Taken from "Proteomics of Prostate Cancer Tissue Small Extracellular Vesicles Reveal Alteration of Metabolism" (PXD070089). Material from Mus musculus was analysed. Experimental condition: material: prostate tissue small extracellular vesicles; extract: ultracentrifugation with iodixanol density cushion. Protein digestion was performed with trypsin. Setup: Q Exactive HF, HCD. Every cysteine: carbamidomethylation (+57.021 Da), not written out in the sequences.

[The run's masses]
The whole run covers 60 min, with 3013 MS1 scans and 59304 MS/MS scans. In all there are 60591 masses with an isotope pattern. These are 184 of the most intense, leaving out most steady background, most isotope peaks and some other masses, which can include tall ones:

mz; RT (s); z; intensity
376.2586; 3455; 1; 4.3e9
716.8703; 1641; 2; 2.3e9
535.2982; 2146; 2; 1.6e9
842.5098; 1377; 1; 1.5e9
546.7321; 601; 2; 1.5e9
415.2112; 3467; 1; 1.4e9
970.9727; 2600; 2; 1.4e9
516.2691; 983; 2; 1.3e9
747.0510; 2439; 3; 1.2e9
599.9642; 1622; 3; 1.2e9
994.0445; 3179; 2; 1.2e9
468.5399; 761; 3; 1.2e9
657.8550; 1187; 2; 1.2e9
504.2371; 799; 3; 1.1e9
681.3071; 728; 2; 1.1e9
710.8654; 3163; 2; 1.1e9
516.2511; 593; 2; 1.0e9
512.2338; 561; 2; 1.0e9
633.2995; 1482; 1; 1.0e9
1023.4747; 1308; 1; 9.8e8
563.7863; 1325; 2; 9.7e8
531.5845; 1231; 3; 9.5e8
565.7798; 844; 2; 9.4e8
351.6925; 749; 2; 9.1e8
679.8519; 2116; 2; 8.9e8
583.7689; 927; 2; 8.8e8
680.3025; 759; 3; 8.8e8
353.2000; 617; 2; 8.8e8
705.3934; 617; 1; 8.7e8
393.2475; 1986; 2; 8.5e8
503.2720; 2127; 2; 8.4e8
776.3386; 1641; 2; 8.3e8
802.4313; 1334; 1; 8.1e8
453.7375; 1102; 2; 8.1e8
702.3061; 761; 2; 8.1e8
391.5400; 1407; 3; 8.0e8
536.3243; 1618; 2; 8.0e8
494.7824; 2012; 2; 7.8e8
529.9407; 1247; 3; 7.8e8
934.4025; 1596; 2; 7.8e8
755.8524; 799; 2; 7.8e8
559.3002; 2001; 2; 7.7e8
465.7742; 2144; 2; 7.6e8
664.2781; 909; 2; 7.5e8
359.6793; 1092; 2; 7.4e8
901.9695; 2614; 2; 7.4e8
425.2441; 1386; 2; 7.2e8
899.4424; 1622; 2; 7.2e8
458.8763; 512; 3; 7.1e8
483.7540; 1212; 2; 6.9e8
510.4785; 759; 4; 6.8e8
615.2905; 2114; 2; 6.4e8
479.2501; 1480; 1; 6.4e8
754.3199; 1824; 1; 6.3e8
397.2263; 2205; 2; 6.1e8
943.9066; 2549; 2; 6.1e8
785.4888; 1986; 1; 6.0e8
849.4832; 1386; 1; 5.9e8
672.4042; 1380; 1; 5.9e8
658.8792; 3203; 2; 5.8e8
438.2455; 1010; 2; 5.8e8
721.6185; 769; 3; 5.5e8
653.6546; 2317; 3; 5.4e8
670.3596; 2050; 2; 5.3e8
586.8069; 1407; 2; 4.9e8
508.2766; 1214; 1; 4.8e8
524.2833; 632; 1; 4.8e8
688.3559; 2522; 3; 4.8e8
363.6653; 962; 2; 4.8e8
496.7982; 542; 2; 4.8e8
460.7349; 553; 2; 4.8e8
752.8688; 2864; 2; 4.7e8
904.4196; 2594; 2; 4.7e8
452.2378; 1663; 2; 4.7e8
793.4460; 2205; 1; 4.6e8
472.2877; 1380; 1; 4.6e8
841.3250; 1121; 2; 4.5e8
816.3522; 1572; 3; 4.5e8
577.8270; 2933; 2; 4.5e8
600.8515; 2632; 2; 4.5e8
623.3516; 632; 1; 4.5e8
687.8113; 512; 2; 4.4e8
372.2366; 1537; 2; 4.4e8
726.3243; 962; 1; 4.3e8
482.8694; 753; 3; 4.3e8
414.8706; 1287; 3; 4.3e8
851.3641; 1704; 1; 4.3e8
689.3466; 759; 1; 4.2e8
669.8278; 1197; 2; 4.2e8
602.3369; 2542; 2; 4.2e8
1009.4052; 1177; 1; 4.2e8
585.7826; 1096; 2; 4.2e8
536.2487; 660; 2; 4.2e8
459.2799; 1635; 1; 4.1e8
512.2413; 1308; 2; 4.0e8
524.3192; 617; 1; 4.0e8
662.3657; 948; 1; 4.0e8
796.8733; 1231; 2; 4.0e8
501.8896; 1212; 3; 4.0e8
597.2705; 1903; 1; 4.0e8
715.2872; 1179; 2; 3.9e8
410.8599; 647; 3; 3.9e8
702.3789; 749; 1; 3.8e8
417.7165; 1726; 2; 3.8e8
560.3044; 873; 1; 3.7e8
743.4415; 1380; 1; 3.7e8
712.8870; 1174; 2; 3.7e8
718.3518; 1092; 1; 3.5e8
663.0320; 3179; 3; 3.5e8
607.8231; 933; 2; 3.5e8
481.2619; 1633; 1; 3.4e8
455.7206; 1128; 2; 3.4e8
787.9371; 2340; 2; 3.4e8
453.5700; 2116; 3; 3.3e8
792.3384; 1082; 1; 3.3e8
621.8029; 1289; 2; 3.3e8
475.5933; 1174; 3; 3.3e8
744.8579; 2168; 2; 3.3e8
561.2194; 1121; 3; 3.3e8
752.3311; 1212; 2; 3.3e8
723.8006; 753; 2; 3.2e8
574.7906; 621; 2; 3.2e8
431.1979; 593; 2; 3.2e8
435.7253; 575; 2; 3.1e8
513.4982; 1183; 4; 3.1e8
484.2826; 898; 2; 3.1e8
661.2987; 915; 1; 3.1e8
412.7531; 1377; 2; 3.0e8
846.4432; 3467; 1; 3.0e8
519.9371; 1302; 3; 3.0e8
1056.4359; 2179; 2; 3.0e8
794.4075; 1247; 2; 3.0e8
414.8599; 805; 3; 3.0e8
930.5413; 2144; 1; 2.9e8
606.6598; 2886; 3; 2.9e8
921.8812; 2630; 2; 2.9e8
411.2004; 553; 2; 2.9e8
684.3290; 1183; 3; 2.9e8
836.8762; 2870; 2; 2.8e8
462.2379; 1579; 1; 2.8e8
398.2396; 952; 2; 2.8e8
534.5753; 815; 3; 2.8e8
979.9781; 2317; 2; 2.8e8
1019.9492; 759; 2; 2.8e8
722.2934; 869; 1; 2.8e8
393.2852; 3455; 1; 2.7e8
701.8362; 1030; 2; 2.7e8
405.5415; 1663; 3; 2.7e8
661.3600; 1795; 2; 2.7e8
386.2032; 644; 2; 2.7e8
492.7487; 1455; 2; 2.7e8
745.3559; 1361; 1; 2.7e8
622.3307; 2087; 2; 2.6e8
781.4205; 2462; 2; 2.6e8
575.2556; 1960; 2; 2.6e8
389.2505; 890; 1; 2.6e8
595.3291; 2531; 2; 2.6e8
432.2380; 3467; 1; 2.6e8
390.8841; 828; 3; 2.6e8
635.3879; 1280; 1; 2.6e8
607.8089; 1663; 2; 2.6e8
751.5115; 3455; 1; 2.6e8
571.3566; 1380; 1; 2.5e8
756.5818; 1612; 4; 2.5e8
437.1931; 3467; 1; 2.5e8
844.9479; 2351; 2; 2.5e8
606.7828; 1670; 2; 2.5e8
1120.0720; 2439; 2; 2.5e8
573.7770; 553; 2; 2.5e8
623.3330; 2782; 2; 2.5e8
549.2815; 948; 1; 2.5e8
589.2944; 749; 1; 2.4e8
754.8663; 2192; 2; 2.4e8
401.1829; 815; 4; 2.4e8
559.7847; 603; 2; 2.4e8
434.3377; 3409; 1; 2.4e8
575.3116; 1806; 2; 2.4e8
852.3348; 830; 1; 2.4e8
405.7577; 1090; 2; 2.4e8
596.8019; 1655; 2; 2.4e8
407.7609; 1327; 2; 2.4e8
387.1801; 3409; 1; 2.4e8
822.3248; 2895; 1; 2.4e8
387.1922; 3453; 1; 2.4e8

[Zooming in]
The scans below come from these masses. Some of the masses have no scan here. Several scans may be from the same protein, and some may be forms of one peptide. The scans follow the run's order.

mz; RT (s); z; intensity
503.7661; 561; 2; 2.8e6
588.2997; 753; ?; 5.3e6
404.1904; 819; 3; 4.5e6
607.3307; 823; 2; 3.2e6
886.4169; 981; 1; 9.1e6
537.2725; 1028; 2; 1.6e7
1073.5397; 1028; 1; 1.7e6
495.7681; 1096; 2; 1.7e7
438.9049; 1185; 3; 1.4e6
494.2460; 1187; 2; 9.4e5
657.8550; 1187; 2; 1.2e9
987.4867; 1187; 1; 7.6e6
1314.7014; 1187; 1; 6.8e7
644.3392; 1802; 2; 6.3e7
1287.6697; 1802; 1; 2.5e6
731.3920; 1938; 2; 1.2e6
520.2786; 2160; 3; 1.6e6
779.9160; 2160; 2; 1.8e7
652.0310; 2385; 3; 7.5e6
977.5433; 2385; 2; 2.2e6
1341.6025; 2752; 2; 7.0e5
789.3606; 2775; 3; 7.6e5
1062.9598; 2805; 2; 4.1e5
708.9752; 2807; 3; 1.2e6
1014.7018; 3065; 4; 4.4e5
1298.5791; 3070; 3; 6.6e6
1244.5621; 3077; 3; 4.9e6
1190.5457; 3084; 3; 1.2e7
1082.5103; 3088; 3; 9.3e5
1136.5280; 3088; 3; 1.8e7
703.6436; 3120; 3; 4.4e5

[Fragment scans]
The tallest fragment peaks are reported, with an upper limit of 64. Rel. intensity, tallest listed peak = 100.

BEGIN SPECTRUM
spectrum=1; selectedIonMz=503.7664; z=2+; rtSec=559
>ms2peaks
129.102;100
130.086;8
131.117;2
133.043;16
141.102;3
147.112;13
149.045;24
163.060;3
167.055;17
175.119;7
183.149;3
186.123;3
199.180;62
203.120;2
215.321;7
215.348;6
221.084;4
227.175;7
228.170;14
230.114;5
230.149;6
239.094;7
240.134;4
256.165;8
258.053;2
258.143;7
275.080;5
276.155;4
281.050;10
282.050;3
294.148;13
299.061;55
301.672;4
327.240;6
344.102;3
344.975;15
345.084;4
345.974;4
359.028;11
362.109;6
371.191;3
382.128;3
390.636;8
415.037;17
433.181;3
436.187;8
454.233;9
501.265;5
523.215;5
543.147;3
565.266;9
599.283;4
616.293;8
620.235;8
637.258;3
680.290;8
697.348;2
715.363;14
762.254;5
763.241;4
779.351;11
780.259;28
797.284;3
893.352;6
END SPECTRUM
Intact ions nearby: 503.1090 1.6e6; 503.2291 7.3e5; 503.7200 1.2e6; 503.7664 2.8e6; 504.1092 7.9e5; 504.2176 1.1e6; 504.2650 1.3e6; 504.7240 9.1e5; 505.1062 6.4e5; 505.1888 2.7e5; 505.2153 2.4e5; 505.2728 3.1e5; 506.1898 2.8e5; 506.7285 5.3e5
Proposed peptide: VKVN[+0.9840]GVDM[+15.9949]K
Chance of being right: 0.85
Source protein: Mucin-2 (Fcgbpl1, E9PVG8)
Peak identities: 147.112 y1 +K, 294.148 y2 +M[+15.9949], 565.266 y5 +GVD, 680.290 y6 +N[+0.9840], 779.351 y7 +V, 454.233 y8 2+ +K, 228.170 b2 +VK, 327.240 b3 +V, 129.102 y1-H2O, 130.086 y1-NH3, 230.149 y2-CH4SO, 501.265 y5-CH4SO, 616.293 y6-CH4SO, 715.363 y7-CH4SO

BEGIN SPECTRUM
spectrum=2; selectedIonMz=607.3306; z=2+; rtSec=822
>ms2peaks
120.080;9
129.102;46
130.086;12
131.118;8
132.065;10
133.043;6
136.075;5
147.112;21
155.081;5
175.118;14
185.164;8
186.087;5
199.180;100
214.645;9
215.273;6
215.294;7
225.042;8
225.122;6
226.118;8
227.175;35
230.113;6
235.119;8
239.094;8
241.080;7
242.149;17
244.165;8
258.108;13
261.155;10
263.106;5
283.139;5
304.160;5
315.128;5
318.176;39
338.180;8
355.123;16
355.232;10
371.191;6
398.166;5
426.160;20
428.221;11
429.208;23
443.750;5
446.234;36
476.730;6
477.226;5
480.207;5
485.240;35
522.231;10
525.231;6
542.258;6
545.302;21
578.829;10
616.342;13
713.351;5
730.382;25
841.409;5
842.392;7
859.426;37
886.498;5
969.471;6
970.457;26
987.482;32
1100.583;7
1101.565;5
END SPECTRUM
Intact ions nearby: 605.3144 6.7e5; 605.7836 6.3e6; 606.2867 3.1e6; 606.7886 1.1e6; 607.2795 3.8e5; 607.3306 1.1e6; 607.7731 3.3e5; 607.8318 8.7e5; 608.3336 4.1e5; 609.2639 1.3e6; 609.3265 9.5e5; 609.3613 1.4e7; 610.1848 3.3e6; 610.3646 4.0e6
Proposed peptide: ILQENAVQGNK
Chance of being right: 0.99
Source protein: Mucin-2 (Fcgbpl1, E9PVG8)
Peak identities: 147.112 y1 +K, 261.155 y2 +N, 318.176 y3 +G, 446.234 y4 +Q, 545.302 y5 +V, 616.342 y6 +A, 730.382 y7 +N, 859.426 y8 +E, 987.482 y9 +Q, 227.175 b2 +IL, 355.232 b3 +Q, 129.102 y1-H2O, 130.086 y1-NH3, 428.221 y4-H2O, 429.208 y4-NH3, 713.351 y7-NH3, 841.409 y8-H2O, 842.392 y8-NH3, 969.471 y9-H2O, 970.457 y9-NH3, 485.240 y9-H2O 2+, 199.180 a2, 186.087 int NA, 230.113 int QE-CO, 242.149 int LQ, 258.108 int QE, 315.128 int ENA, 371.191 int LQE

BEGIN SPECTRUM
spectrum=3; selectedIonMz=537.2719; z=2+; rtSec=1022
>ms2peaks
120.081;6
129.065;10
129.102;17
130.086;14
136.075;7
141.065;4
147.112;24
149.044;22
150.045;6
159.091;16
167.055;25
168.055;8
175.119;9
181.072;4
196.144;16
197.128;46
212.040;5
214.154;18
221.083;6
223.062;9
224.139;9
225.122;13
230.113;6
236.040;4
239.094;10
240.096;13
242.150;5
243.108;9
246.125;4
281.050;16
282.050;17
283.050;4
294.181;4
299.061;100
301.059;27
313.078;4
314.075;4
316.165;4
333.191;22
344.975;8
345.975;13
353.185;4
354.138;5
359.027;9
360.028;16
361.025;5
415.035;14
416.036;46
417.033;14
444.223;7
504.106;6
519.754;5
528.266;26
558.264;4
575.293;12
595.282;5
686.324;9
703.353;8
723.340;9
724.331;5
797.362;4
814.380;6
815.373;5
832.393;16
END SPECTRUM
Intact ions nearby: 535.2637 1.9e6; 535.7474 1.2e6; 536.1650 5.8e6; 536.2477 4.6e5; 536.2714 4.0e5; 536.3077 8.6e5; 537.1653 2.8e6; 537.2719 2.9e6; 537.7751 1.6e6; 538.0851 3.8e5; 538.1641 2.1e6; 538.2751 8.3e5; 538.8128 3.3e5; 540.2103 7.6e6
Proposed peptide: QLEQNQWK
Chance of being right: 0.99
Source protein: Mucin-2 (Fcgbpl1, E9PVG8)
Peak identities: 147.112 y1 +K, 333.191 y2 +W, 575.293 y4 +NQ, 703.353 y5 +Q, 832.393 y6 +E, 242.150 b2 +QL, 129.102 y1-H2O, 130.086 y1-NH3, 316.165 y2-NH3, 444.223 y3-NH3, 558.264 y4-NH3, 686.324 y5-NH3, 814.380 y6-H2O, 815.373 y6-NH3, 224.139 b2-H2O, 225.122 b2-NH3, 353.185 b3-H2O, 595.282 b5-H2O, 723.340 b6-H2O, 724.331 b6-NH3, 214.154 a2, 528.266 precursor-H2O 2+, 159.091 imm(W)

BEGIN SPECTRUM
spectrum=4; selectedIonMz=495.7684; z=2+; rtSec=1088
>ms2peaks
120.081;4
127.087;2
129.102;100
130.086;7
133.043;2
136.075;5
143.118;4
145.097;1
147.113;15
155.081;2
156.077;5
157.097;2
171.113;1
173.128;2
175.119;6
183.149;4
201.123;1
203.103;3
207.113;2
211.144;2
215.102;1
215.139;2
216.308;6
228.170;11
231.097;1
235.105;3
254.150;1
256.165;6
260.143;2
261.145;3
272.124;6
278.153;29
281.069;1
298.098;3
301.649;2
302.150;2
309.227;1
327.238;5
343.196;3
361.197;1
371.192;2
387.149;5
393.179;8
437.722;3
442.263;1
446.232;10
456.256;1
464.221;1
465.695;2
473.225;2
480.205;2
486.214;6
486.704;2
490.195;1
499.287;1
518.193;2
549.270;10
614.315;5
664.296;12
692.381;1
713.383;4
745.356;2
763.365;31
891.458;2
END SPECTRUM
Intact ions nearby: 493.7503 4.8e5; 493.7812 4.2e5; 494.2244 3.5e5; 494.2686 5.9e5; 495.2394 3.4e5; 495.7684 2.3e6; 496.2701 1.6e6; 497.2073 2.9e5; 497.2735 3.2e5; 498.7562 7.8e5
Against scan 1, this peptide measures about 16.00 Da lighter. Shared peaks include scan 1's b2, b3 and y1. Shifted by that mass, divided by the ion's charge: scan 1's y2 to 278.153, y5 to 549.270, y6 to 664.296, y7 to 763.365, y8 2+ to 446.232.
Proposed peptide: VKVN[+0.9840]GVDMK
Chance of being right: 0.99
Source protein: Mucin-2 (Fcgbpl1, E9PVG8)
Peak identities: 147.113 y1 +K, 278.153 y2 +M, 393.179 y3 +D, 549.270 y5 +GV, 664.296 y6 +N[+0.9840], 763.365 y7 +V, 891.458 y8 +K, 446.232 y8 2+, 228.170 b2 +VK, 327.238 b3 +V, 442.263 b4 +N[+0.9840], 499.287 b5 +G, 713.383 b7 +VD, 129.102 y1-H2O, 130.086 y1-NH3, 260.143 y2-H2O, 745.356 y7-H2O, 437.722 y8-NH3 2+, 211.144 b2-NH3, 309.227 b3-H2O, 157.097 int GV, 215.102 int VN[+0.9840], 272.124 int VN[+0.9840]G, 343.196 int KVN[+0.9840], 371.192 int VN[+0.9840]GV, 387.149 int N[+0.9840]GVD

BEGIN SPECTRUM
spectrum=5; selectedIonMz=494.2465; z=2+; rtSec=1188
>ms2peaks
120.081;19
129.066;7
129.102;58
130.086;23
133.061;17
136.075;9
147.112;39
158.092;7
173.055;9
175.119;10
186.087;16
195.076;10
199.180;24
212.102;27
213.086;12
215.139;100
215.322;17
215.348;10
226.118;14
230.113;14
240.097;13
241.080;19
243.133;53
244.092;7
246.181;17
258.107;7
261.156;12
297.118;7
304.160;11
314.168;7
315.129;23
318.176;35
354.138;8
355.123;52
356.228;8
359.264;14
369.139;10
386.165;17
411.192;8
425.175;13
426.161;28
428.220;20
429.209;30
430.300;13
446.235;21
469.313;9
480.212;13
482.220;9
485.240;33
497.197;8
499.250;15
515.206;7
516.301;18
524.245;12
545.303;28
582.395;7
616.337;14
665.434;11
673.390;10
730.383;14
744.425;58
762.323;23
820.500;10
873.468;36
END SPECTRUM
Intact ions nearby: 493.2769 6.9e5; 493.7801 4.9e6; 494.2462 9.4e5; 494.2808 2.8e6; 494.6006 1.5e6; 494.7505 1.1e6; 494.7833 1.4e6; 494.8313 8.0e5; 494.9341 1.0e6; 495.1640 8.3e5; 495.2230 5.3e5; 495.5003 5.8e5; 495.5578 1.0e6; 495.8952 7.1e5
Relative to scan 2, the neutral mass is about 226.17 Da lighter. Recurring here: scan 2's y1, y2, y3, y4, y5, y6 and y7.
Proposed peptide: QENAVQGNK
Chance of being right: 0.99
Source protein: Mucin-2 (Fcgbpl1, E9PVG8)
Peak identities: 147.112 y1 +K, 261.156 y2 +N, 318.176 y3 +G, 446.235 y4 +Q, 545.303 y5 +V, 616.337 y6 +A, 730.383 y7 +N, 258.107 b2 +QE, 129.102 y1-H2O, 130.086 y1-NH3, 429.209 y4-NH3, 240.097 b2-H2O, 241.080 b2-NH3, 354.138 b3-H2O, 355.123 b3-NH3, 425.175 b4-H2O, 426.161 b4-NH3, 524.245 b5-H2O, 230.113 a2, 485.240 precursor-H2O 2+, 297.118 int ENA-H2O, 315.129 int ENA

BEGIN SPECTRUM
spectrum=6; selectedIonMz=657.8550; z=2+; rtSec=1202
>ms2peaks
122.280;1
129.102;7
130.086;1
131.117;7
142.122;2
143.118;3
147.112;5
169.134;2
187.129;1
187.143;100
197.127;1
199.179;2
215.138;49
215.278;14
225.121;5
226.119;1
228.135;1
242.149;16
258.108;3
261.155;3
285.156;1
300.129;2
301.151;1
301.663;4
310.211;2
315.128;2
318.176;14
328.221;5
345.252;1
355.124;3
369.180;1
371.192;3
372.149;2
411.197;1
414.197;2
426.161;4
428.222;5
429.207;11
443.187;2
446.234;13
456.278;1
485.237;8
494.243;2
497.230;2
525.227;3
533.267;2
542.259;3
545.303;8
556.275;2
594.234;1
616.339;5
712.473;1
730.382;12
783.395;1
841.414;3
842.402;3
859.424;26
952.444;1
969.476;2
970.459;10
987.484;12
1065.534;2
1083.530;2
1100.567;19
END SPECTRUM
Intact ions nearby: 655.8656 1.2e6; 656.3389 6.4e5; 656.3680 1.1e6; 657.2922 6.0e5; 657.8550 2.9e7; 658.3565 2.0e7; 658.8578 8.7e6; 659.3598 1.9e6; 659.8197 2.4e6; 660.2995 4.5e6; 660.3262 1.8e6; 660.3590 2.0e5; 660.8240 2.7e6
Relative to scan 2, this peptide measures about 101.05 Da heavier. Recurring here: that scan's y2, y3, y4, y5, y6, y7, y8 and y9. Moved by the same mass: that scan's b2 to 328.221 (b3 here), b3 to 456.278 (b4 here).
Proposed peptide: TILQENAVQGNK
Chance of being right: 0.99
Source protein: Mucin-2 (Fcgbpl1, E9PVG8)
Peak identities: 147.112 y1 +K, 261.155 y2 +N, 318.176 y3 +G, 446.234 y4 +Q, 545.303 y5 +V, 616.339 y6 +A, 730.382 y7 +N, 859.424 y8 +E, 987.484 y9 +Q, 494.243 y9 2+, 1100.567 y10 +L, 215.138 b2 +TI, 328.221 b3 +L, 456.278 b4 +Q, 129.102 y1-H2O, 130.086 y1-NH3, 301.151 y3-NH3, 428.222 y4-H2O, 429.207 y4-NH3, 841.414 y8-H2O, 842.402 y8-NH3, 969.476 y9-H2O, 970.459 y9-NH3, 485.237 y9-H2O 2+, 1083.530 y10-NH3, 197.127 b2-H2O, 310.211 b3-H2O, 187.143 a2, 228.135 int VQ, 242.149 int LQ, 258.108 int QE, 285.156 int NAV, 300.129 int QGN, 315.128 int ENA, 371.192 int LQE, 372.149 int QEN, 414.197 int ENAV, 443.187 int QENA

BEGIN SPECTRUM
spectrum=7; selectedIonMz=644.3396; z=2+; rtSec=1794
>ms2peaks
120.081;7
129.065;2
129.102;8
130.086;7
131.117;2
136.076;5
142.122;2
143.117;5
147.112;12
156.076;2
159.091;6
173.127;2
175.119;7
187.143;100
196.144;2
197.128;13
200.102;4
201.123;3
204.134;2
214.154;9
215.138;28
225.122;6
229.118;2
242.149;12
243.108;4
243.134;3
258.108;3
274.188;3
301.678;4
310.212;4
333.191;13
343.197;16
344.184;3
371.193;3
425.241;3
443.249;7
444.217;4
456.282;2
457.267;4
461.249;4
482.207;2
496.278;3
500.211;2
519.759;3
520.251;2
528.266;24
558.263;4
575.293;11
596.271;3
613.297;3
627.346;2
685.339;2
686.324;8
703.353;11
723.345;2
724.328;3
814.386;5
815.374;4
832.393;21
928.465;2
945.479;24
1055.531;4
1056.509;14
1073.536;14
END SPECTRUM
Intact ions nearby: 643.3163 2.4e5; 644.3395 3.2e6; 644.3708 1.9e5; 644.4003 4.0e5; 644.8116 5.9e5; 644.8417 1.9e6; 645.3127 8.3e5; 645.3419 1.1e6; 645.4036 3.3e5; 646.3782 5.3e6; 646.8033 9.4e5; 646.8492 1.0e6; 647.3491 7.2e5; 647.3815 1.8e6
Relative to scan 3, the neutral mass is about 214.14 Da heavier. Recurring here: scan 3's y1, y2, y4, y5 and y6. Moved by the same mass: scan 3's b2 to 456.282 (b4 here).
Proposed peptide: TLQLEQNQWK
Chance of being right: 0.99
Source protein: Mucin-2 (Fcgbpl1, E9PVG8)
Peak identities: 147.112 y1 +K, 333.191 y2 +W, 461.249 y3 +Q, 575.293 y4 +N, 703.353 y5 +Q, 832.393 y6 +E, 945.479 y7 +L, 1073.536 y8 +Q, 215.138 b2 +TL, 343.197 b3 +Q, 456.282 b4 +L, 129.102 y1-H2O, 130.086 y1-NH3, 558.263 y4-NH3, 686.324 y5-NH3, 814.386 y6-H2O, 815.374 y6-NH3, 1055.531 y8-H2O, 1056.509 y8-NH3, 528.266 y8-H2O 2+, 197.128 b2-H2O, 187.143 a2, 214.154 int LQ-CO, 225.122 int LE-H2O, 242.149 int LQ, 243.108 int QN, 243.134 int LE, 258.108 int EQ, 371.193 int QLE, 500.211 int EQNQ, 159.091 imm(W)

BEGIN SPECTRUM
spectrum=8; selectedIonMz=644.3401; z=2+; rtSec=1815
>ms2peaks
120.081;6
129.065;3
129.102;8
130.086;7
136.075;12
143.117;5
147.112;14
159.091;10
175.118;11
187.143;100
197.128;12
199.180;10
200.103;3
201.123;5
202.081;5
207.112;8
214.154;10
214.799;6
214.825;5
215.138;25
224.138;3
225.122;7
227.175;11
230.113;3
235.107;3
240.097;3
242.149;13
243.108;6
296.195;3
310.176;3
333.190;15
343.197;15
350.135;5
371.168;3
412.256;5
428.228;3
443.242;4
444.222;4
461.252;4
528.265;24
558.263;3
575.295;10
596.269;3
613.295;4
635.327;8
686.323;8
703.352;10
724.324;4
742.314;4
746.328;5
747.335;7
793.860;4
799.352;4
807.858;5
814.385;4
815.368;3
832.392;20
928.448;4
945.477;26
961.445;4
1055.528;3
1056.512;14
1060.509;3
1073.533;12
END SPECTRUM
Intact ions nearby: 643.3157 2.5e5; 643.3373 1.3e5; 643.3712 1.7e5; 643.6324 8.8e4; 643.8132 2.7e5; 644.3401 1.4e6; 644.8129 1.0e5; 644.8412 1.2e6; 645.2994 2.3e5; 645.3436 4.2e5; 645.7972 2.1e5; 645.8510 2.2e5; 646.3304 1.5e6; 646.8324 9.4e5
Same precursor as scan 7 and at about the same time. The peaks in common include scan 7's y1, y2, y3, y4, y5, y6, y7 and y8.
Proposed peptide: TLQLEQNQWK
Chance of being right: 0.99
Source protein: Mucin-2 (Fcgbpl1, E9PVG8)
Peak identities: 147.112 y1 +K, 333.190 y2 +W, 461.252 y3 +Q, 575.295 y4 +N, 703.352 y5 +Q, 832.392 y6 +E, 945.477 y7 +L, 1073.533 y8 +Q, 215.138 b2 +TL, 343.197 b3 +Q, 129.102 y1-H2O, 130.086 y1-NH3, 443.242 y3-H2O, 444.222 y3-NH3, 558.263 y4-NH3, 686.323 y5-NH3, 814.385 y6-H2O, 815.368 y6-NH3, 928.448 y7-NH3, 1055.528 y8-H2O, 1056.512 y8-NH3, 528.265 y8-H2O 2+, 197.128 b2-H2O, 187.143 a2, 635.327 precursor-H2O 2+, 214.154 int LQ-CO, 242.149 int LQ, 243.108 int QN, 371.168 int QNQ, 159.091 imm(W)

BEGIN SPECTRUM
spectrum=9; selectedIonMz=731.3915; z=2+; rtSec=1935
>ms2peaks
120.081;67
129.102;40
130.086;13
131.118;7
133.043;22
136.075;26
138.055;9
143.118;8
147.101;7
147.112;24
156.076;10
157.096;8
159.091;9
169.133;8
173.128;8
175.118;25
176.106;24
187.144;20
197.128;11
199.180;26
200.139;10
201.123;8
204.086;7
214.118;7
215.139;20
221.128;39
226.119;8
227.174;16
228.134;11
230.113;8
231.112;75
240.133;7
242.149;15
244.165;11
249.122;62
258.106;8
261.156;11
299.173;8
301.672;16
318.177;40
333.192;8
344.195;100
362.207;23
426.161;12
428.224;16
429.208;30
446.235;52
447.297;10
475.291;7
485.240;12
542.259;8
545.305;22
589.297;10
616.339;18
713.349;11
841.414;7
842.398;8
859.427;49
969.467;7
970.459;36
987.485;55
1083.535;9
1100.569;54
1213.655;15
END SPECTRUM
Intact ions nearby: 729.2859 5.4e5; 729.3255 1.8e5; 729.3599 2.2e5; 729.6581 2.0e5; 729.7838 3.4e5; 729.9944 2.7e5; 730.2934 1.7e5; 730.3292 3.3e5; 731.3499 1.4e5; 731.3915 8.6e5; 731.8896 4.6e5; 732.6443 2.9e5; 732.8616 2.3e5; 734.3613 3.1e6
Relative to scan 6, this peptide measures about 147.07 Da heavier. The peaks in common include scan 6's y2, y3, y4, y5, y6, y8, y9 and y10. Shifted by that mass: that scan's b2 to 362.207 (b3 here), b3 to 475.291 (b4 here).
Proposed peptide: FTILQENAVQGNK
Chance of being right: 0.99
Source protein: Mucin-2 (Fcgbpl1, E9PVG8)
Peak identities: 147.112 y1 +K, 261.156 y2 +N, 318.177 y3 +G, 446.235 y4 +Q, 545.305 y5 +V, 616.339 y6 +A, 859.427 y8 +EN, 987.485 y9 +Q, 1100.569 y10 +L, 1213.655 y11 +I, 249.122 b2 +FT, 362.207 b3 +I, 475.291 b4 +L, 129.102 y1-H2O, 130.086 y1-NH3, 428.224 y4-H2O, 429.208 y4-NH3, 841.414 y8-H2O, 842.398 y8-NH3, 969.467 y9-H2O, 970.459 y9-NH3, 485.240 y9-H2O 2+, 1083.535 y10-NH3, 231.112 b2-H2O, 344.195 b3-H2O, 221.128 a2, 447.297 a4, 187.144 int TI-CO, 197.128 int TI-H2O, 199.180 int IL-CO, 200.139 int VQ-CO, 215.139 int TI, 227.174 int IL, 228.134 int VQ, 230.113 int QE-CO, 242.149 int LQ, 258.106 int QE, 299.173 int AVQ, 120.081 imm(F)

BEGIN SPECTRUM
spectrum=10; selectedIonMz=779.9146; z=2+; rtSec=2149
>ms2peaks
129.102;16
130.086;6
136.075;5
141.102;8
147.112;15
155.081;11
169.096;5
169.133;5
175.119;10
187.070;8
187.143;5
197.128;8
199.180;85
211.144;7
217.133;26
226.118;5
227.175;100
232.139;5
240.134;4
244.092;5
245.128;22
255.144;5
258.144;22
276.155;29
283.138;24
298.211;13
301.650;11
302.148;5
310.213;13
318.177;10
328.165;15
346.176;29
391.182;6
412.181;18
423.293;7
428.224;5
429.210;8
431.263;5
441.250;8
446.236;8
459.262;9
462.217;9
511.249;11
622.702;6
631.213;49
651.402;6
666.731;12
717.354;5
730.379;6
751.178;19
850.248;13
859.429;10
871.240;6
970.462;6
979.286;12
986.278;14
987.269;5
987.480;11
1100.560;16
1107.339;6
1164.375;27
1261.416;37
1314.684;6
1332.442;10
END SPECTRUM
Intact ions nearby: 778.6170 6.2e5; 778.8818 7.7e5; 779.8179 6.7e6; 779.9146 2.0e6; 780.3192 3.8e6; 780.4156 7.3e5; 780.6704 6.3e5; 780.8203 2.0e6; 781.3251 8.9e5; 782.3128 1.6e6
Relative to scan 9, this peptide measures about 97.05 Da heavier. Shared peaks include that scan's y1, y3, y4, y8, y9 and y10. Shifted by that mass: that scan's b2 to 346.176 (b3 here), b3 to 459.262 (b4 here).
Proposed peptide: PFTILQENAVQGNK
Chance of being right: 0.99
Source protein: Mucin-2 (Fcgbpl1, E9PVG8)
Peak identities: 147.112 y1 +K, 318.177 y3 +GN, 446.236 y4 +Q, 730.379 y7 +NAV, 859.429 y8 +E, 987.480 y9 +Q, 1100.560 y10 +L, 1314.684 y12 +TI, 245.128 b2 +PF, 346.176 b3 +T, 459.262 b4 +I, 129.102 y1-H2O, 130.086 y1-NH3, 428.224 y4-H2O, 429.210 y4-NH3, 970.462 y9-NH3, 328.165 b3-H2O, 441.250 b4-H2O, 217.133 a2, 431.263 a4

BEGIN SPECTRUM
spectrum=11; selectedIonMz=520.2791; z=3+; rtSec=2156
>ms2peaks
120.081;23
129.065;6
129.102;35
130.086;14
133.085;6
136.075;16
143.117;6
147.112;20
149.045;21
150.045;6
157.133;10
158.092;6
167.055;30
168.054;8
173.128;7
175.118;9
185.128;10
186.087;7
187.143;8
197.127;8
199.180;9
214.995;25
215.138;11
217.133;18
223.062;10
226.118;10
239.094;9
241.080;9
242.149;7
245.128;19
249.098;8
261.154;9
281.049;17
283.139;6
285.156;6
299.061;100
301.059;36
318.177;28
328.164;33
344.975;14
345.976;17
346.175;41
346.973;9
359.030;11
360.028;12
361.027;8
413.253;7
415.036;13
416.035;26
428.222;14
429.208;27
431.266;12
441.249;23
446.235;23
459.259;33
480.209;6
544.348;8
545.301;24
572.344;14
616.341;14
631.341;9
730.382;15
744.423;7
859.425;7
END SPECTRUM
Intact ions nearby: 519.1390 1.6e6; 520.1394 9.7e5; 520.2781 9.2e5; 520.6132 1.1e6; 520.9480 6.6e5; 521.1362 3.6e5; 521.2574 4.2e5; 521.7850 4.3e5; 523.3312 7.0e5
The same neutral mass as scan 10, in a different charge state and at about the same time. Shared peaks include that scan's b2, b3, b4, y1, y3, y4, y7 and y8.
Proposed peptide: PFTILQENAVQGNK
Chance of being right: 0.99
Source protein: Mucin-2 (Fcgbpl1, E9PVG8)
Peak identities: 147.112 y1 +K, 261.154 y2 +N, 318.177 y3 +G, 446.235 y4 +Q, 545.301 y5 +V, 616.341 y6 +A, 730.382 y7 +N, 859.425 y8 +E, 245.128 b2 +PF, 346.175 b3 +T, 459.259 b4 +I, 572.344 b5 +L, 129.102 y1-H2O, 130.086 y1-NH3, 428.222 y4-H2O, 429.208 y4-NH3, 328.164 b3-H2O, 441.249 b4-H2O, 217.133 a2, 431.266 a4, 544.348 a5, 285.156 int NAV, 120.081 imm(F)

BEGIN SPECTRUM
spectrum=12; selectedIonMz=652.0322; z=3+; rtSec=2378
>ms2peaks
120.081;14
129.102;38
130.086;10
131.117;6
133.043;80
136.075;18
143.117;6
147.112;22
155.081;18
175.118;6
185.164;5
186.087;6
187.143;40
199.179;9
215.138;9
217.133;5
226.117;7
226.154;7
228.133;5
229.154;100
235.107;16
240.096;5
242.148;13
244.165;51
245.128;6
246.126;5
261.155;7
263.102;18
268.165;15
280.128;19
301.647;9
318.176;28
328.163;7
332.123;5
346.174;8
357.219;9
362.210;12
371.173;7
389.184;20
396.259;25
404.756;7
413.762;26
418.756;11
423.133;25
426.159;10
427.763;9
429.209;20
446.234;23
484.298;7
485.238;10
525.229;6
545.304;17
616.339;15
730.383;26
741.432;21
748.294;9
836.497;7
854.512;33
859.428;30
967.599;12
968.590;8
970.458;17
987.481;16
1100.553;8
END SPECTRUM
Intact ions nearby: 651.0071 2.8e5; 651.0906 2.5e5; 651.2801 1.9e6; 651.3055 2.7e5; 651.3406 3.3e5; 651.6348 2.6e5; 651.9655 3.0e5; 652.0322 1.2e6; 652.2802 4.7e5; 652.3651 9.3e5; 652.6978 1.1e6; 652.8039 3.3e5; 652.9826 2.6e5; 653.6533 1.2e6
Against scan 11, the neutral mass is about 395.26 Da heavier. The peaks in common include scan 11's y1, y2, y3, y4, y5, y6, y7 and y8. Moved by the same mass: that scan's b3 to 741.432 (b7 here), b4 to 854.512 (b8 here), b5 to 967.599 (b9 here).
Proposed peptide: PGLKPFTILQENAVQGNK
Chance of being right: 0.99
Source protein: Mucin-2 (Fcgbpl1, E9PVG8)
Peak identities: 147.112 y1 +K, 261.155 y2 +N, 318.176 y3 +G, 446.234 y4 +Q, 545.304 y5 +V, 616.339 y6 +A, 730.383 y7 +N, 859.428 y8 +E, 987.481 y9 +Q, 155.081 b2 +PG, 268.165 b3 +L, 396.259 b4 +K, 741.432 b7 +PFT, 854.512 b8 +I, 427.763 b8 2+, 967.599 b9 +L, 484.298 b9 2+, 129.102 y1-H2O, 130.086 y1-NH3, 429.209 y4-NH3, 970.458 y9-NH3, 485.238 y9-H2O 2+, 362.210 b7-H2O 2+, 836.497 b8-H2O, 418.756 b8-H2O 2+, 186.087 int NA, 187.143 int TI-CO, 215.138 int TI, 217.133 int PF-CO, 226.154 int KP, 228.133 int VQ, 242.148 int LQ, 245.128 int PF, 328.163 int PFT-H2O, 346.174 int PFT, 120.081 imm(F)

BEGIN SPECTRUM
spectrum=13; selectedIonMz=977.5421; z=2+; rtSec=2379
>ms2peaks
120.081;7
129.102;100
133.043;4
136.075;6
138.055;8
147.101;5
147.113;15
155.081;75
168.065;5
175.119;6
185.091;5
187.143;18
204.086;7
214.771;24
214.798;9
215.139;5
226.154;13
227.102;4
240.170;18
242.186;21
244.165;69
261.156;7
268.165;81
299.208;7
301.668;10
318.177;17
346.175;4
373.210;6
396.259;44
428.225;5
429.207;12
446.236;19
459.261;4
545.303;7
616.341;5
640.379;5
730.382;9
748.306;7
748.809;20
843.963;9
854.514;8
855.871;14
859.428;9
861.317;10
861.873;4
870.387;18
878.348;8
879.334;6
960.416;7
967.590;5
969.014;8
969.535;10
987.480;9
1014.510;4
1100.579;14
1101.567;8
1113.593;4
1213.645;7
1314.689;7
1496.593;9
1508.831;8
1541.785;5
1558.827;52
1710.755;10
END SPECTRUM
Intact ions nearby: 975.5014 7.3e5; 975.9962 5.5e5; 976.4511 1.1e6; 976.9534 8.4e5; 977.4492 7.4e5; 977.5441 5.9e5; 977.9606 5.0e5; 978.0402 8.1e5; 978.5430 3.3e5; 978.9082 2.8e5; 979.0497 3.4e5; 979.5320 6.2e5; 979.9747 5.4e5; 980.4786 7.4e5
Same neutral mass as scan 12, at another charge and at about the same time. Shared peaks include scan 12's y2, y3, y4, y5, y6, y7, y8 and y9.
Proposed peptide: PGLKPFTILQENAVQGNK
Chance of being right: 0.99
Source protein: Mucin-2 (Fcgbpl1, E9PVG8)
Peak identities: 147.113 y1 +K, 261.156 y2 +N, 318.177 y3 +G, 446.236 y4 +Q, 545.303 y5 +V, 616.341 y6 +A, 730.382 y7 +N, 859.428 y8 +E, 987.480 y9 +Q, 1100.579 y10 +L, 1213.645 y11 +I, 1314.689 y12 +T, 1558.827 y14 +PF, 843.963 y15 2+ +K, 155.081 b2 +PG, 268.165 b3 +L, 396.259 b4 +K, 640.379 b6 +PF, 854.514 b8 +TI, 967.590 b9 +L, 1508.831 b14, 129.102 y1-H2O, 428.225 y4-H2O, 429.207 y4-NH3, 1541.785 y14-NH3, 240.170 a3, 969.014 precursor-NH3 2+, 187.143 int TI-CO, 215.139 int TI, 226.154 int KP, 242.186 int LK, 299.208 int GLK, 346.175 int PFT, 459.261 int PFTI, 120.081 imm(F)

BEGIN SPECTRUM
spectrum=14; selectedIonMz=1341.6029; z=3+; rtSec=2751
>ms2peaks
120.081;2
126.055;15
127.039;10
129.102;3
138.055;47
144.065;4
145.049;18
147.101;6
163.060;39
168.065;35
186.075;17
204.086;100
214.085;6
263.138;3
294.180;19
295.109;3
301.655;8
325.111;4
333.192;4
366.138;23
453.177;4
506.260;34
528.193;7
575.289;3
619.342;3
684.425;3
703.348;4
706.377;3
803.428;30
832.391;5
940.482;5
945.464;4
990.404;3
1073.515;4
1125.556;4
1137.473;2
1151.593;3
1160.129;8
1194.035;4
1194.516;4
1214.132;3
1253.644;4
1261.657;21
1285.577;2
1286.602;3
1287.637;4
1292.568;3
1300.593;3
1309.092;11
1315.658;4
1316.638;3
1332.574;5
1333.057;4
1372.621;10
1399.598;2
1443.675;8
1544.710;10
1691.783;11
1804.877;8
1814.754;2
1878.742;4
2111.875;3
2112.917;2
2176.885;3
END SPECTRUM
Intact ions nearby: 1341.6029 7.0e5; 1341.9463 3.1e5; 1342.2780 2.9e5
Proposed peptide: KITIEVAN[+1702.5813]YTLQLEQNQWK with an M+1 precursor
Chance of being right: 0.90
Source protein: Mucin-2 (Fcgbpl1, E9PVG8)
Peak identities: 333.192 y2 +WK, 575.289 y4 +NQ, 703.348 y5 +Q, 832.391 y6 +E, 945.464 y7 +L, 684.425 b6, 129.102 y1-H2O, 138.055 HexNAc fragment oxonium, 144.065 HexNAc fragment oxonium, 168.065 HexNAc-2H2O oxonium, 186.075 HexNAc-H2O oxonium, 204.086 HexNAc oxonium, 366.138 HexHexNAc oxonium, 528.193 Hex2HexNAc oxonium, 1160.129 Y0 2+, 1261.657 Y1 2+, 506.260 int YTLQ

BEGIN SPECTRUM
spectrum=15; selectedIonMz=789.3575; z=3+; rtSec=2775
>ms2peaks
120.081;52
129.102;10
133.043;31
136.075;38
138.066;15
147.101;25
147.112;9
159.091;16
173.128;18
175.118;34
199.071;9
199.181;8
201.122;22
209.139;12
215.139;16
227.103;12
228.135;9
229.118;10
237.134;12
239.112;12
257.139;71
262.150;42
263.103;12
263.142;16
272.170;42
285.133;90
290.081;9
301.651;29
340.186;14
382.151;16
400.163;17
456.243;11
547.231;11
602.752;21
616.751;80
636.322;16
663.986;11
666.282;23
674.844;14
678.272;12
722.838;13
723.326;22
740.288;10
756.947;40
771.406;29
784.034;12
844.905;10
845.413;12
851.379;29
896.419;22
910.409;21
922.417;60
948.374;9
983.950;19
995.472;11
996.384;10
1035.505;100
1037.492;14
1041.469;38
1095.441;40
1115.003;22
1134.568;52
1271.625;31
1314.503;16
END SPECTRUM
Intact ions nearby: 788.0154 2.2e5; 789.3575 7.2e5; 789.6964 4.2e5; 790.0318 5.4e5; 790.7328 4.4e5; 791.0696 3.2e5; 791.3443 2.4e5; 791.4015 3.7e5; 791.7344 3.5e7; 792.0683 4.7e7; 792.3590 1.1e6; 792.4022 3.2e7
Proposed peptide: HFDFMGTCVHVLAQTCWTR
Chance of being right: 0.99
Source protein: Mucin-2 (Fcgbpl1, E9PVG8)
Peak identities: 175.118 y1 +R, 723.326 y5, 851.379 y6 +Q, 922.417 y7 +A, 1035.505 y8 +L, 1134.568 y9 +V, 1271.625 y10 +H, 636.322 y10 2+, 844.905 y14 2+, 910.409 y15 2+ +M, 983.950 y16 2+ +F, 1041.469 y17 2+ +D, 1115.003 y18 2+ +F, 285.133 b2 +HF, 400.163 b3 +D, 547.231 b4 +F, 678.272 b5 +M, 996.384 b8 +GTC, 1095.441 b9 +V, 616.751 b10 2+ +H, 666.282 b11 2+ +V, 722.838 b12 2+ +L, 382.151 b3-H2O, 257.139 a2, 209.139 int VH-CO, 237.134 int VH, 263.103 int FD, 120.081 imm(F), 133.043 imm(C(cam)), 159.091 imm(W), 845.413 y14 2+ isotope

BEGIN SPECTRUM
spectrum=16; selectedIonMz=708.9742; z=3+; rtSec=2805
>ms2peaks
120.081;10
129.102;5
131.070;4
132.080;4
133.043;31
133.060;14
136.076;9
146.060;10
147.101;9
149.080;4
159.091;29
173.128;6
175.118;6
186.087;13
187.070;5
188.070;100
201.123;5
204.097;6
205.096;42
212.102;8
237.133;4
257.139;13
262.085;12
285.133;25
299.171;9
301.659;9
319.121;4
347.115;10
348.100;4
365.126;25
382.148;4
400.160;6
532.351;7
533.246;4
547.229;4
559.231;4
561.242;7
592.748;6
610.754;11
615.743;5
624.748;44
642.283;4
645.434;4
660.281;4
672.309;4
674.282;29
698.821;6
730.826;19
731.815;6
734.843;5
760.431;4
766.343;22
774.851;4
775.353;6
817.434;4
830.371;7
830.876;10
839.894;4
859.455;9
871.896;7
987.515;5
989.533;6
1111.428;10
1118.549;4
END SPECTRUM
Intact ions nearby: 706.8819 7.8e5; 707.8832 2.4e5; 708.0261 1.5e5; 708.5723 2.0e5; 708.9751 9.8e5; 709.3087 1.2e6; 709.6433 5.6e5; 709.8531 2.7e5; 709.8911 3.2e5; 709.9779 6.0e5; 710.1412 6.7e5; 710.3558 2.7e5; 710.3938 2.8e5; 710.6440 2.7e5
Compared with scan 15, the neutral mass is about 241.15 Da lighter. The peaks in common include that scan's b2, b3 and b4.
Proposed peptide: HFDFM[+15.9949]GTCVHVLAQTCW
Chance of being right: 0.99
Source protein: Mucin-2 (Fcgbpl1, E9PVG8)
Peak identities: 205.096 y1 +W, 365.126 y2 +C, 285.133 b2 +HF, 400.160 b3 +D, 547.229 b4 +F, 1111.428 b9, 624.748 b10 2+ +H, 674.282 b11 2+ +V, 730.826 b12 2+ +L, 766.343 b13 2+ +A, 830.371 b14 2+ +Q, 347.115 y2-H2O, 382.148 b3-H2O, 615.743 b10-H2O 2+, 871.896 b15-H2O 2+, 257.139 a2, 237.133 int VH, 262.085 int TC, 120.081 imm(F), 133.043 imm(C(cam)), 159.091 imm(W), 830.876 b14 2+ isotope

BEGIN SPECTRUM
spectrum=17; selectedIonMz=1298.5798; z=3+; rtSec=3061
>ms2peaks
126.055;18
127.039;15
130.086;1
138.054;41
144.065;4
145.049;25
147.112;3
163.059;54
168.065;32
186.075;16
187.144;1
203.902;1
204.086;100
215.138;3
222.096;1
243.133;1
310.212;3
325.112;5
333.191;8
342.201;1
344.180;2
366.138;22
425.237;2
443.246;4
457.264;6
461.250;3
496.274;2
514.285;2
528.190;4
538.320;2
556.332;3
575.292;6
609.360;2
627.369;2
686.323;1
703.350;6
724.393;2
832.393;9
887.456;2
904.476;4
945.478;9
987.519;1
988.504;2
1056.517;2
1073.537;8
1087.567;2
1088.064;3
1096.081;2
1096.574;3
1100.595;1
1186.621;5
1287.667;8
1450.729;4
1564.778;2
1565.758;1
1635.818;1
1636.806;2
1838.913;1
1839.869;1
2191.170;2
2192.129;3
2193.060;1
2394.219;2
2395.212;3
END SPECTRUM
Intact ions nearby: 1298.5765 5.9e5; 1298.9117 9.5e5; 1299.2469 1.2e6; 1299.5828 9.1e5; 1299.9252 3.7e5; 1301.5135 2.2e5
Proposed peptide: unknown

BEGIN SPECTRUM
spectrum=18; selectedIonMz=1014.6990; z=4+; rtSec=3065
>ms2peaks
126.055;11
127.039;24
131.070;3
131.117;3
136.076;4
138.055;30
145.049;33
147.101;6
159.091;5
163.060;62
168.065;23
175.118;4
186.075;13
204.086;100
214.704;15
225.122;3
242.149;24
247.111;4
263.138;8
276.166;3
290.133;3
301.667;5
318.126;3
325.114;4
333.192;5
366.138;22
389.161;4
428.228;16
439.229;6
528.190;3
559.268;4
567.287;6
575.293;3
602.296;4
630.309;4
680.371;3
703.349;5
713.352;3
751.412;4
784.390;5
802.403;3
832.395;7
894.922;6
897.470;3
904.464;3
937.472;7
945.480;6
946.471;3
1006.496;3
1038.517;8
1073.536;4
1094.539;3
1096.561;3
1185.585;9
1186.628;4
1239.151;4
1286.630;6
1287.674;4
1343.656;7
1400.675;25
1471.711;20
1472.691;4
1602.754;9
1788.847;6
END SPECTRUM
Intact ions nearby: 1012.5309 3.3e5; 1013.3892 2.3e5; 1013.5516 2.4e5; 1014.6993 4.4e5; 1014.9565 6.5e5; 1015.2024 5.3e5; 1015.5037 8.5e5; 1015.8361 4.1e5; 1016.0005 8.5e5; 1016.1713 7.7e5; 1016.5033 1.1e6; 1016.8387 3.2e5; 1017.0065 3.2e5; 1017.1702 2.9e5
Proposed peptide: no reliable match

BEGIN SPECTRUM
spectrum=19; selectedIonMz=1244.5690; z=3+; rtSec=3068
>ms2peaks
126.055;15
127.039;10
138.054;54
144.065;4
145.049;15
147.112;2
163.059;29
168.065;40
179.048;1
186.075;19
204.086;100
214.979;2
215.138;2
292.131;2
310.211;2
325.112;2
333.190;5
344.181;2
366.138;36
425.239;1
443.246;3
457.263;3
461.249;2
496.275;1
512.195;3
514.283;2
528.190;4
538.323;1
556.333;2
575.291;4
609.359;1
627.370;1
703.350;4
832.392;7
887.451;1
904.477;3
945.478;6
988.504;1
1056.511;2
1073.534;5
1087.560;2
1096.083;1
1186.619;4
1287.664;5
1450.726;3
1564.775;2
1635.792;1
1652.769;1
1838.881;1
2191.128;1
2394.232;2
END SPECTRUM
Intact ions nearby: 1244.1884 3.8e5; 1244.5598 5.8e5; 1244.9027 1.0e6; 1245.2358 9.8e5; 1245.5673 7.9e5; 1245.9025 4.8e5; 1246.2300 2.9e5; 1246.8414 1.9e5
Proposed peptide: no confident match

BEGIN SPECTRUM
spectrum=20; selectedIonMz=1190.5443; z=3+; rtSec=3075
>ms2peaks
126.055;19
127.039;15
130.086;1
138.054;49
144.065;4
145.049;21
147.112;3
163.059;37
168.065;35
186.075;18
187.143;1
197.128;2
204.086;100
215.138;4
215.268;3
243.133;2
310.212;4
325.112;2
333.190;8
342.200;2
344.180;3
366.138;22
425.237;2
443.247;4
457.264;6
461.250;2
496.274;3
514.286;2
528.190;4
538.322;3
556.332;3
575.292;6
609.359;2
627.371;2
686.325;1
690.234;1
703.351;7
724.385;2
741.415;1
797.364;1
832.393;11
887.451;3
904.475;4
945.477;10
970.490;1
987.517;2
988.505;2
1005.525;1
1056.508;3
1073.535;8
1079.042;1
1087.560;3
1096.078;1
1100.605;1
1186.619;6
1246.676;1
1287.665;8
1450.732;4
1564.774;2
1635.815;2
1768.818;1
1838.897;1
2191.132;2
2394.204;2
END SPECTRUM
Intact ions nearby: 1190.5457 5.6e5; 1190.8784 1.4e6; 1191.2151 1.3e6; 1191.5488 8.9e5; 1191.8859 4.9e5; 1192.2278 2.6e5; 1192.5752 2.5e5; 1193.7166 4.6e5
Proposed peptide: ITIEVAN[+1378.4757]YTLQLEQNQWK
Chance of being right: 0.90
Source protein: Mucin-2 (Fcgbpl1, E9PVG8)
Peak identities: 147.112 y1 +K, 333.190 y2 +W, 461.250 y3 +Q, 575.292 y4 +N, 703.351 y5 +Q, 832.393 y6 +E, 945.477 y7 +L, 1073.535 y8 +Q, 1186.619 y9 +L, 1287.665 y10 +T, 1450.732 y11 +Y, 1564.774 y12 +N, 1635.815 y13 +A, 215.138 b2 +IT, 457.264 b4 +IE, 556.332 b5 +V, 627.371 b6 +A, 741.415 b7 +N, 904.475 b8 +Y, 1005.525 b9 +T, 1246.676 b11 +LQ, 130.086 y1-NH3, 686.325 y5-NH3, 1056.508 y8-NH3, 197.128 b2-H2O, 310.212 b3-H2O, 538.322 b5-H2O, 609.359 b6-H2O, 724.385 b7-NH3, 887.451 b8-NH3, 987.517 b9-H2O, 988.505 b9-NH3, 1100.605 b10-H2O, 187.143 a2, 138.054 HexNAc fragment oxonium, 144.065 HexNAc fragment oxonium, 168.065 HexNAc-2H2O oxonium, 186.075 HexNAc-H2O oxonium, 204.086 HexNAc oxonium, 366.138 HexHexNAc oxonium, 528.190 Hex2HexNAc oxonium, 1096.078 Y0 2+, 2191.132 Y0, 2394.204 Y1, 243.133 int IE, 342.200 int IEV, 344.180 int TIE, 443.247 int TIEV

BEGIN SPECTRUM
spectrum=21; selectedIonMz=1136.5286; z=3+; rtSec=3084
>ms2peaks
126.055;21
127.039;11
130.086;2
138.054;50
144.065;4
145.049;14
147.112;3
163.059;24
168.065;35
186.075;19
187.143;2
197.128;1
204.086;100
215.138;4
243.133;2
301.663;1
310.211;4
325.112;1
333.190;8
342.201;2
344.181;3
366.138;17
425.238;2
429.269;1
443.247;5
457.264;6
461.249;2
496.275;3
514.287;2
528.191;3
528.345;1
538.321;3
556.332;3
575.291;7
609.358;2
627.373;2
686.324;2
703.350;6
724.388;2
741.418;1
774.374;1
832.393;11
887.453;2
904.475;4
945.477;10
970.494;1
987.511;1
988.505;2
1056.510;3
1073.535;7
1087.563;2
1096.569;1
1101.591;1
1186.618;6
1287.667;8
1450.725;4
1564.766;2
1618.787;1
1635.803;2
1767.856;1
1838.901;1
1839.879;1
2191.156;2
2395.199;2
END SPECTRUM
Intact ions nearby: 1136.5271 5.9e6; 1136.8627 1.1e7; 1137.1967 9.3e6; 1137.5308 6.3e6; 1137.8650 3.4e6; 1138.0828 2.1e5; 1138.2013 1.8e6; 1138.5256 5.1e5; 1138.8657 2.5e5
Proposed peptide: unknown

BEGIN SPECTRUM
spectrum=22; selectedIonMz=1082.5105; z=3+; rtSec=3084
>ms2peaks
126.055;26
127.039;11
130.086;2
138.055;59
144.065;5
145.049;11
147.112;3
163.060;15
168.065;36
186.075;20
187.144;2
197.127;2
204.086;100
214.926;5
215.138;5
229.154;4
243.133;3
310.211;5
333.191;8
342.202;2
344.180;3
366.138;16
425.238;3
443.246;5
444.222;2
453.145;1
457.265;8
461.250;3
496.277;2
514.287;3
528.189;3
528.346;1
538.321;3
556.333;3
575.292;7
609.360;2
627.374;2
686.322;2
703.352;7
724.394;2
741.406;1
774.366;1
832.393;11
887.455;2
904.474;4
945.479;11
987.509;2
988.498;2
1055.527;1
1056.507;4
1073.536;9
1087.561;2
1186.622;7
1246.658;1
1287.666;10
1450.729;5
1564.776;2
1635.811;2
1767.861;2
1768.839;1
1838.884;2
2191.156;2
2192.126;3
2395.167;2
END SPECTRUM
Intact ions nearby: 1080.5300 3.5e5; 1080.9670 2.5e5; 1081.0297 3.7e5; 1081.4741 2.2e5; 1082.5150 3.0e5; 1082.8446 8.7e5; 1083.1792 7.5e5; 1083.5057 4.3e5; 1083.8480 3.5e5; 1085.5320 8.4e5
Proposed peptide: none found

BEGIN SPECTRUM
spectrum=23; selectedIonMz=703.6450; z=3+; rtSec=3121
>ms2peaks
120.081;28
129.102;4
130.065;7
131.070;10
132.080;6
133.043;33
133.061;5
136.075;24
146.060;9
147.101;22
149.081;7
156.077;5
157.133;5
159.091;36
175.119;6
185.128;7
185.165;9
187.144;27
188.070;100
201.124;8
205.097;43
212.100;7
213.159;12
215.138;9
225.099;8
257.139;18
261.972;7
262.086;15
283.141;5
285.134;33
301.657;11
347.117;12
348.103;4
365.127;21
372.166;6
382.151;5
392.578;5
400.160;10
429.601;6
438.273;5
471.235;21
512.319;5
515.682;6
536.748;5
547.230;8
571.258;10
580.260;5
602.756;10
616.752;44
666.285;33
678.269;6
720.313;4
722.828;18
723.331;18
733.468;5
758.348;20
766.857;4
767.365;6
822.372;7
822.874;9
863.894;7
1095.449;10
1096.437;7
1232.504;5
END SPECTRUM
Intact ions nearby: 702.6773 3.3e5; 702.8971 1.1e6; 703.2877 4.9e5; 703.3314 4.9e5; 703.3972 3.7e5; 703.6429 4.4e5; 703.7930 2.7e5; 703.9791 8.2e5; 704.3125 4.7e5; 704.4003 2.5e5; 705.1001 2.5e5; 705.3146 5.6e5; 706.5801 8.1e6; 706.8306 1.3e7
Against scan 16, this peptide measures about 15.99 Da lighter. Shared peaks include scan 16's b2, b3, b4, y1 and y2. Shifted by that mass, divided by the ion's charge: that scan's b9 to 1095.449, b10 2+ to 616.752, b11 2+ to 666.285, b12 2+ to 722.828, b13 2+ to 758.348.
Proposed peptide: HFDFMGTCVHVLAQTCW
Chance of being right: 0.99
Source protein: Mucin-2 (Fcgbpl1, E9PVG8)
Peak identities: 205.097 y1 +W, 365.127 y2 +C, 285.134 b2 +HF, 400.160 b3 +D, 547.230 b4 +F, 678.269 b5 +M, 1095.449 b9, 1232.504 b10 +H, 616.752 b10 2+, 666.285 b11 2+ +V, 722.828 b12 2+ +L, 758.348 b13 2+ +A, 822.372 b14 2+ +Q, 347.117 y2-H2O, 382.151 b3-H2O, 863.894 b15-H2O 2+, 257.139 a2, 372.166 a3, 157.133 int LA-CO, 185.128 int LA, 185.165 int VL-CO, 213.159 int VL, 262.086 int TC, 120.081 imm(F), 133.043 imm(C(cam)), 159.091 imm(W), 723.331 b12 2+ isotope, 822.874 b14 2+ isotope

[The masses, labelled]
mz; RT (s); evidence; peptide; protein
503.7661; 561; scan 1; VKVN[+0.9840]GVDM[+15.9949]K; Fcgbpl1
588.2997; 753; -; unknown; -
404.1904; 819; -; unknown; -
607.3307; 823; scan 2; ILQENAVQGNK; Fcgbpl1
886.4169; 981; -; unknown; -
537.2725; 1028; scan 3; QLEQNQWK; Fcgbpl1
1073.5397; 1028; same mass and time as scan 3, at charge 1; QLEQNQWK; Fcgbpl1
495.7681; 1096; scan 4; VKVN[+0.9840]GVDMK; Fcgbpl1
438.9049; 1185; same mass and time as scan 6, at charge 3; TILQENAVQGNK; Fcgbpl1
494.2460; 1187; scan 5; QENAVQGNK; Fcgbpl1
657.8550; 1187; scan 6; TILQENAVQGNK; Fcgbpl1
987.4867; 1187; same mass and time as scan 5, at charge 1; QENAVQGNK; Fcgbpl1
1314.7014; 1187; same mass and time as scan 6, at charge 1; TILQENAVQGNK; Fcgbpl1
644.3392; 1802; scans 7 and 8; TLQLEQNQWK; Fcgbpl1
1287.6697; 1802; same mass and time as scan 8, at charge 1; TLQLEQNQWK; Fcgbpl1
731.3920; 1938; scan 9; FTILQENAVQGNK; Fcgbpl1
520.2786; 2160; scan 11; PFTILQENAVQGNK; Fcgbpl1
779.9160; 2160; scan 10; PFTILQENAVQGNK; Fcgbpl1
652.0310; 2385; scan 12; PGLKPFTILQENAVQGNK; Fcgbpl1
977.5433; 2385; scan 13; PGLKPFTILQENAVQGNK; Fcgbpl1
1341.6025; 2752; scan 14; KITIEVAN[+1702.5813]YTLQLEQNQWK with an M+1 precursor; Fcgbpl1
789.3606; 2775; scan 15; HFDFMGTCVHVLAQTCWTR; Fcgbpl1
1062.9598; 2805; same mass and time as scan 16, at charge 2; HFDFM[+15.9949]GTCVHVLAQTCW; Fcgbpl1
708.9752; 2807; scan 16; HFDFM[+15.9949]GTCVHVLAQTCW; Fcgbpl1
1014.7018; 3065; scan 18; unknown; -
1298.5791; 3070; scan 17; unknown; -
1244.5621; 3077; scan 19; unknown; -
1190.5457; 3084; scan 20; ITIEVAN[+1378.4757]YTLQLEQNQWK; Fcgbpl1
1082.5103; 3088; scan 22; unknown; -
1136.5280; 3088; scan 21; unknown; -
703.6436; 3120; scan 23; HFDFMGTCVHVLAQTCW; Fcgbpl1

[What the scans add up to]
- Scans 1, 2, 3, 4, 5, 6, 7, 8, 9, 10, 11, 12, 13, 14, 15, 16, 20 and 23: 13 peptides of Mucin-2 (Fcgbpl1, E9PVG8). These scans cover residues 849-885 and 892-919 of its 2581 residues.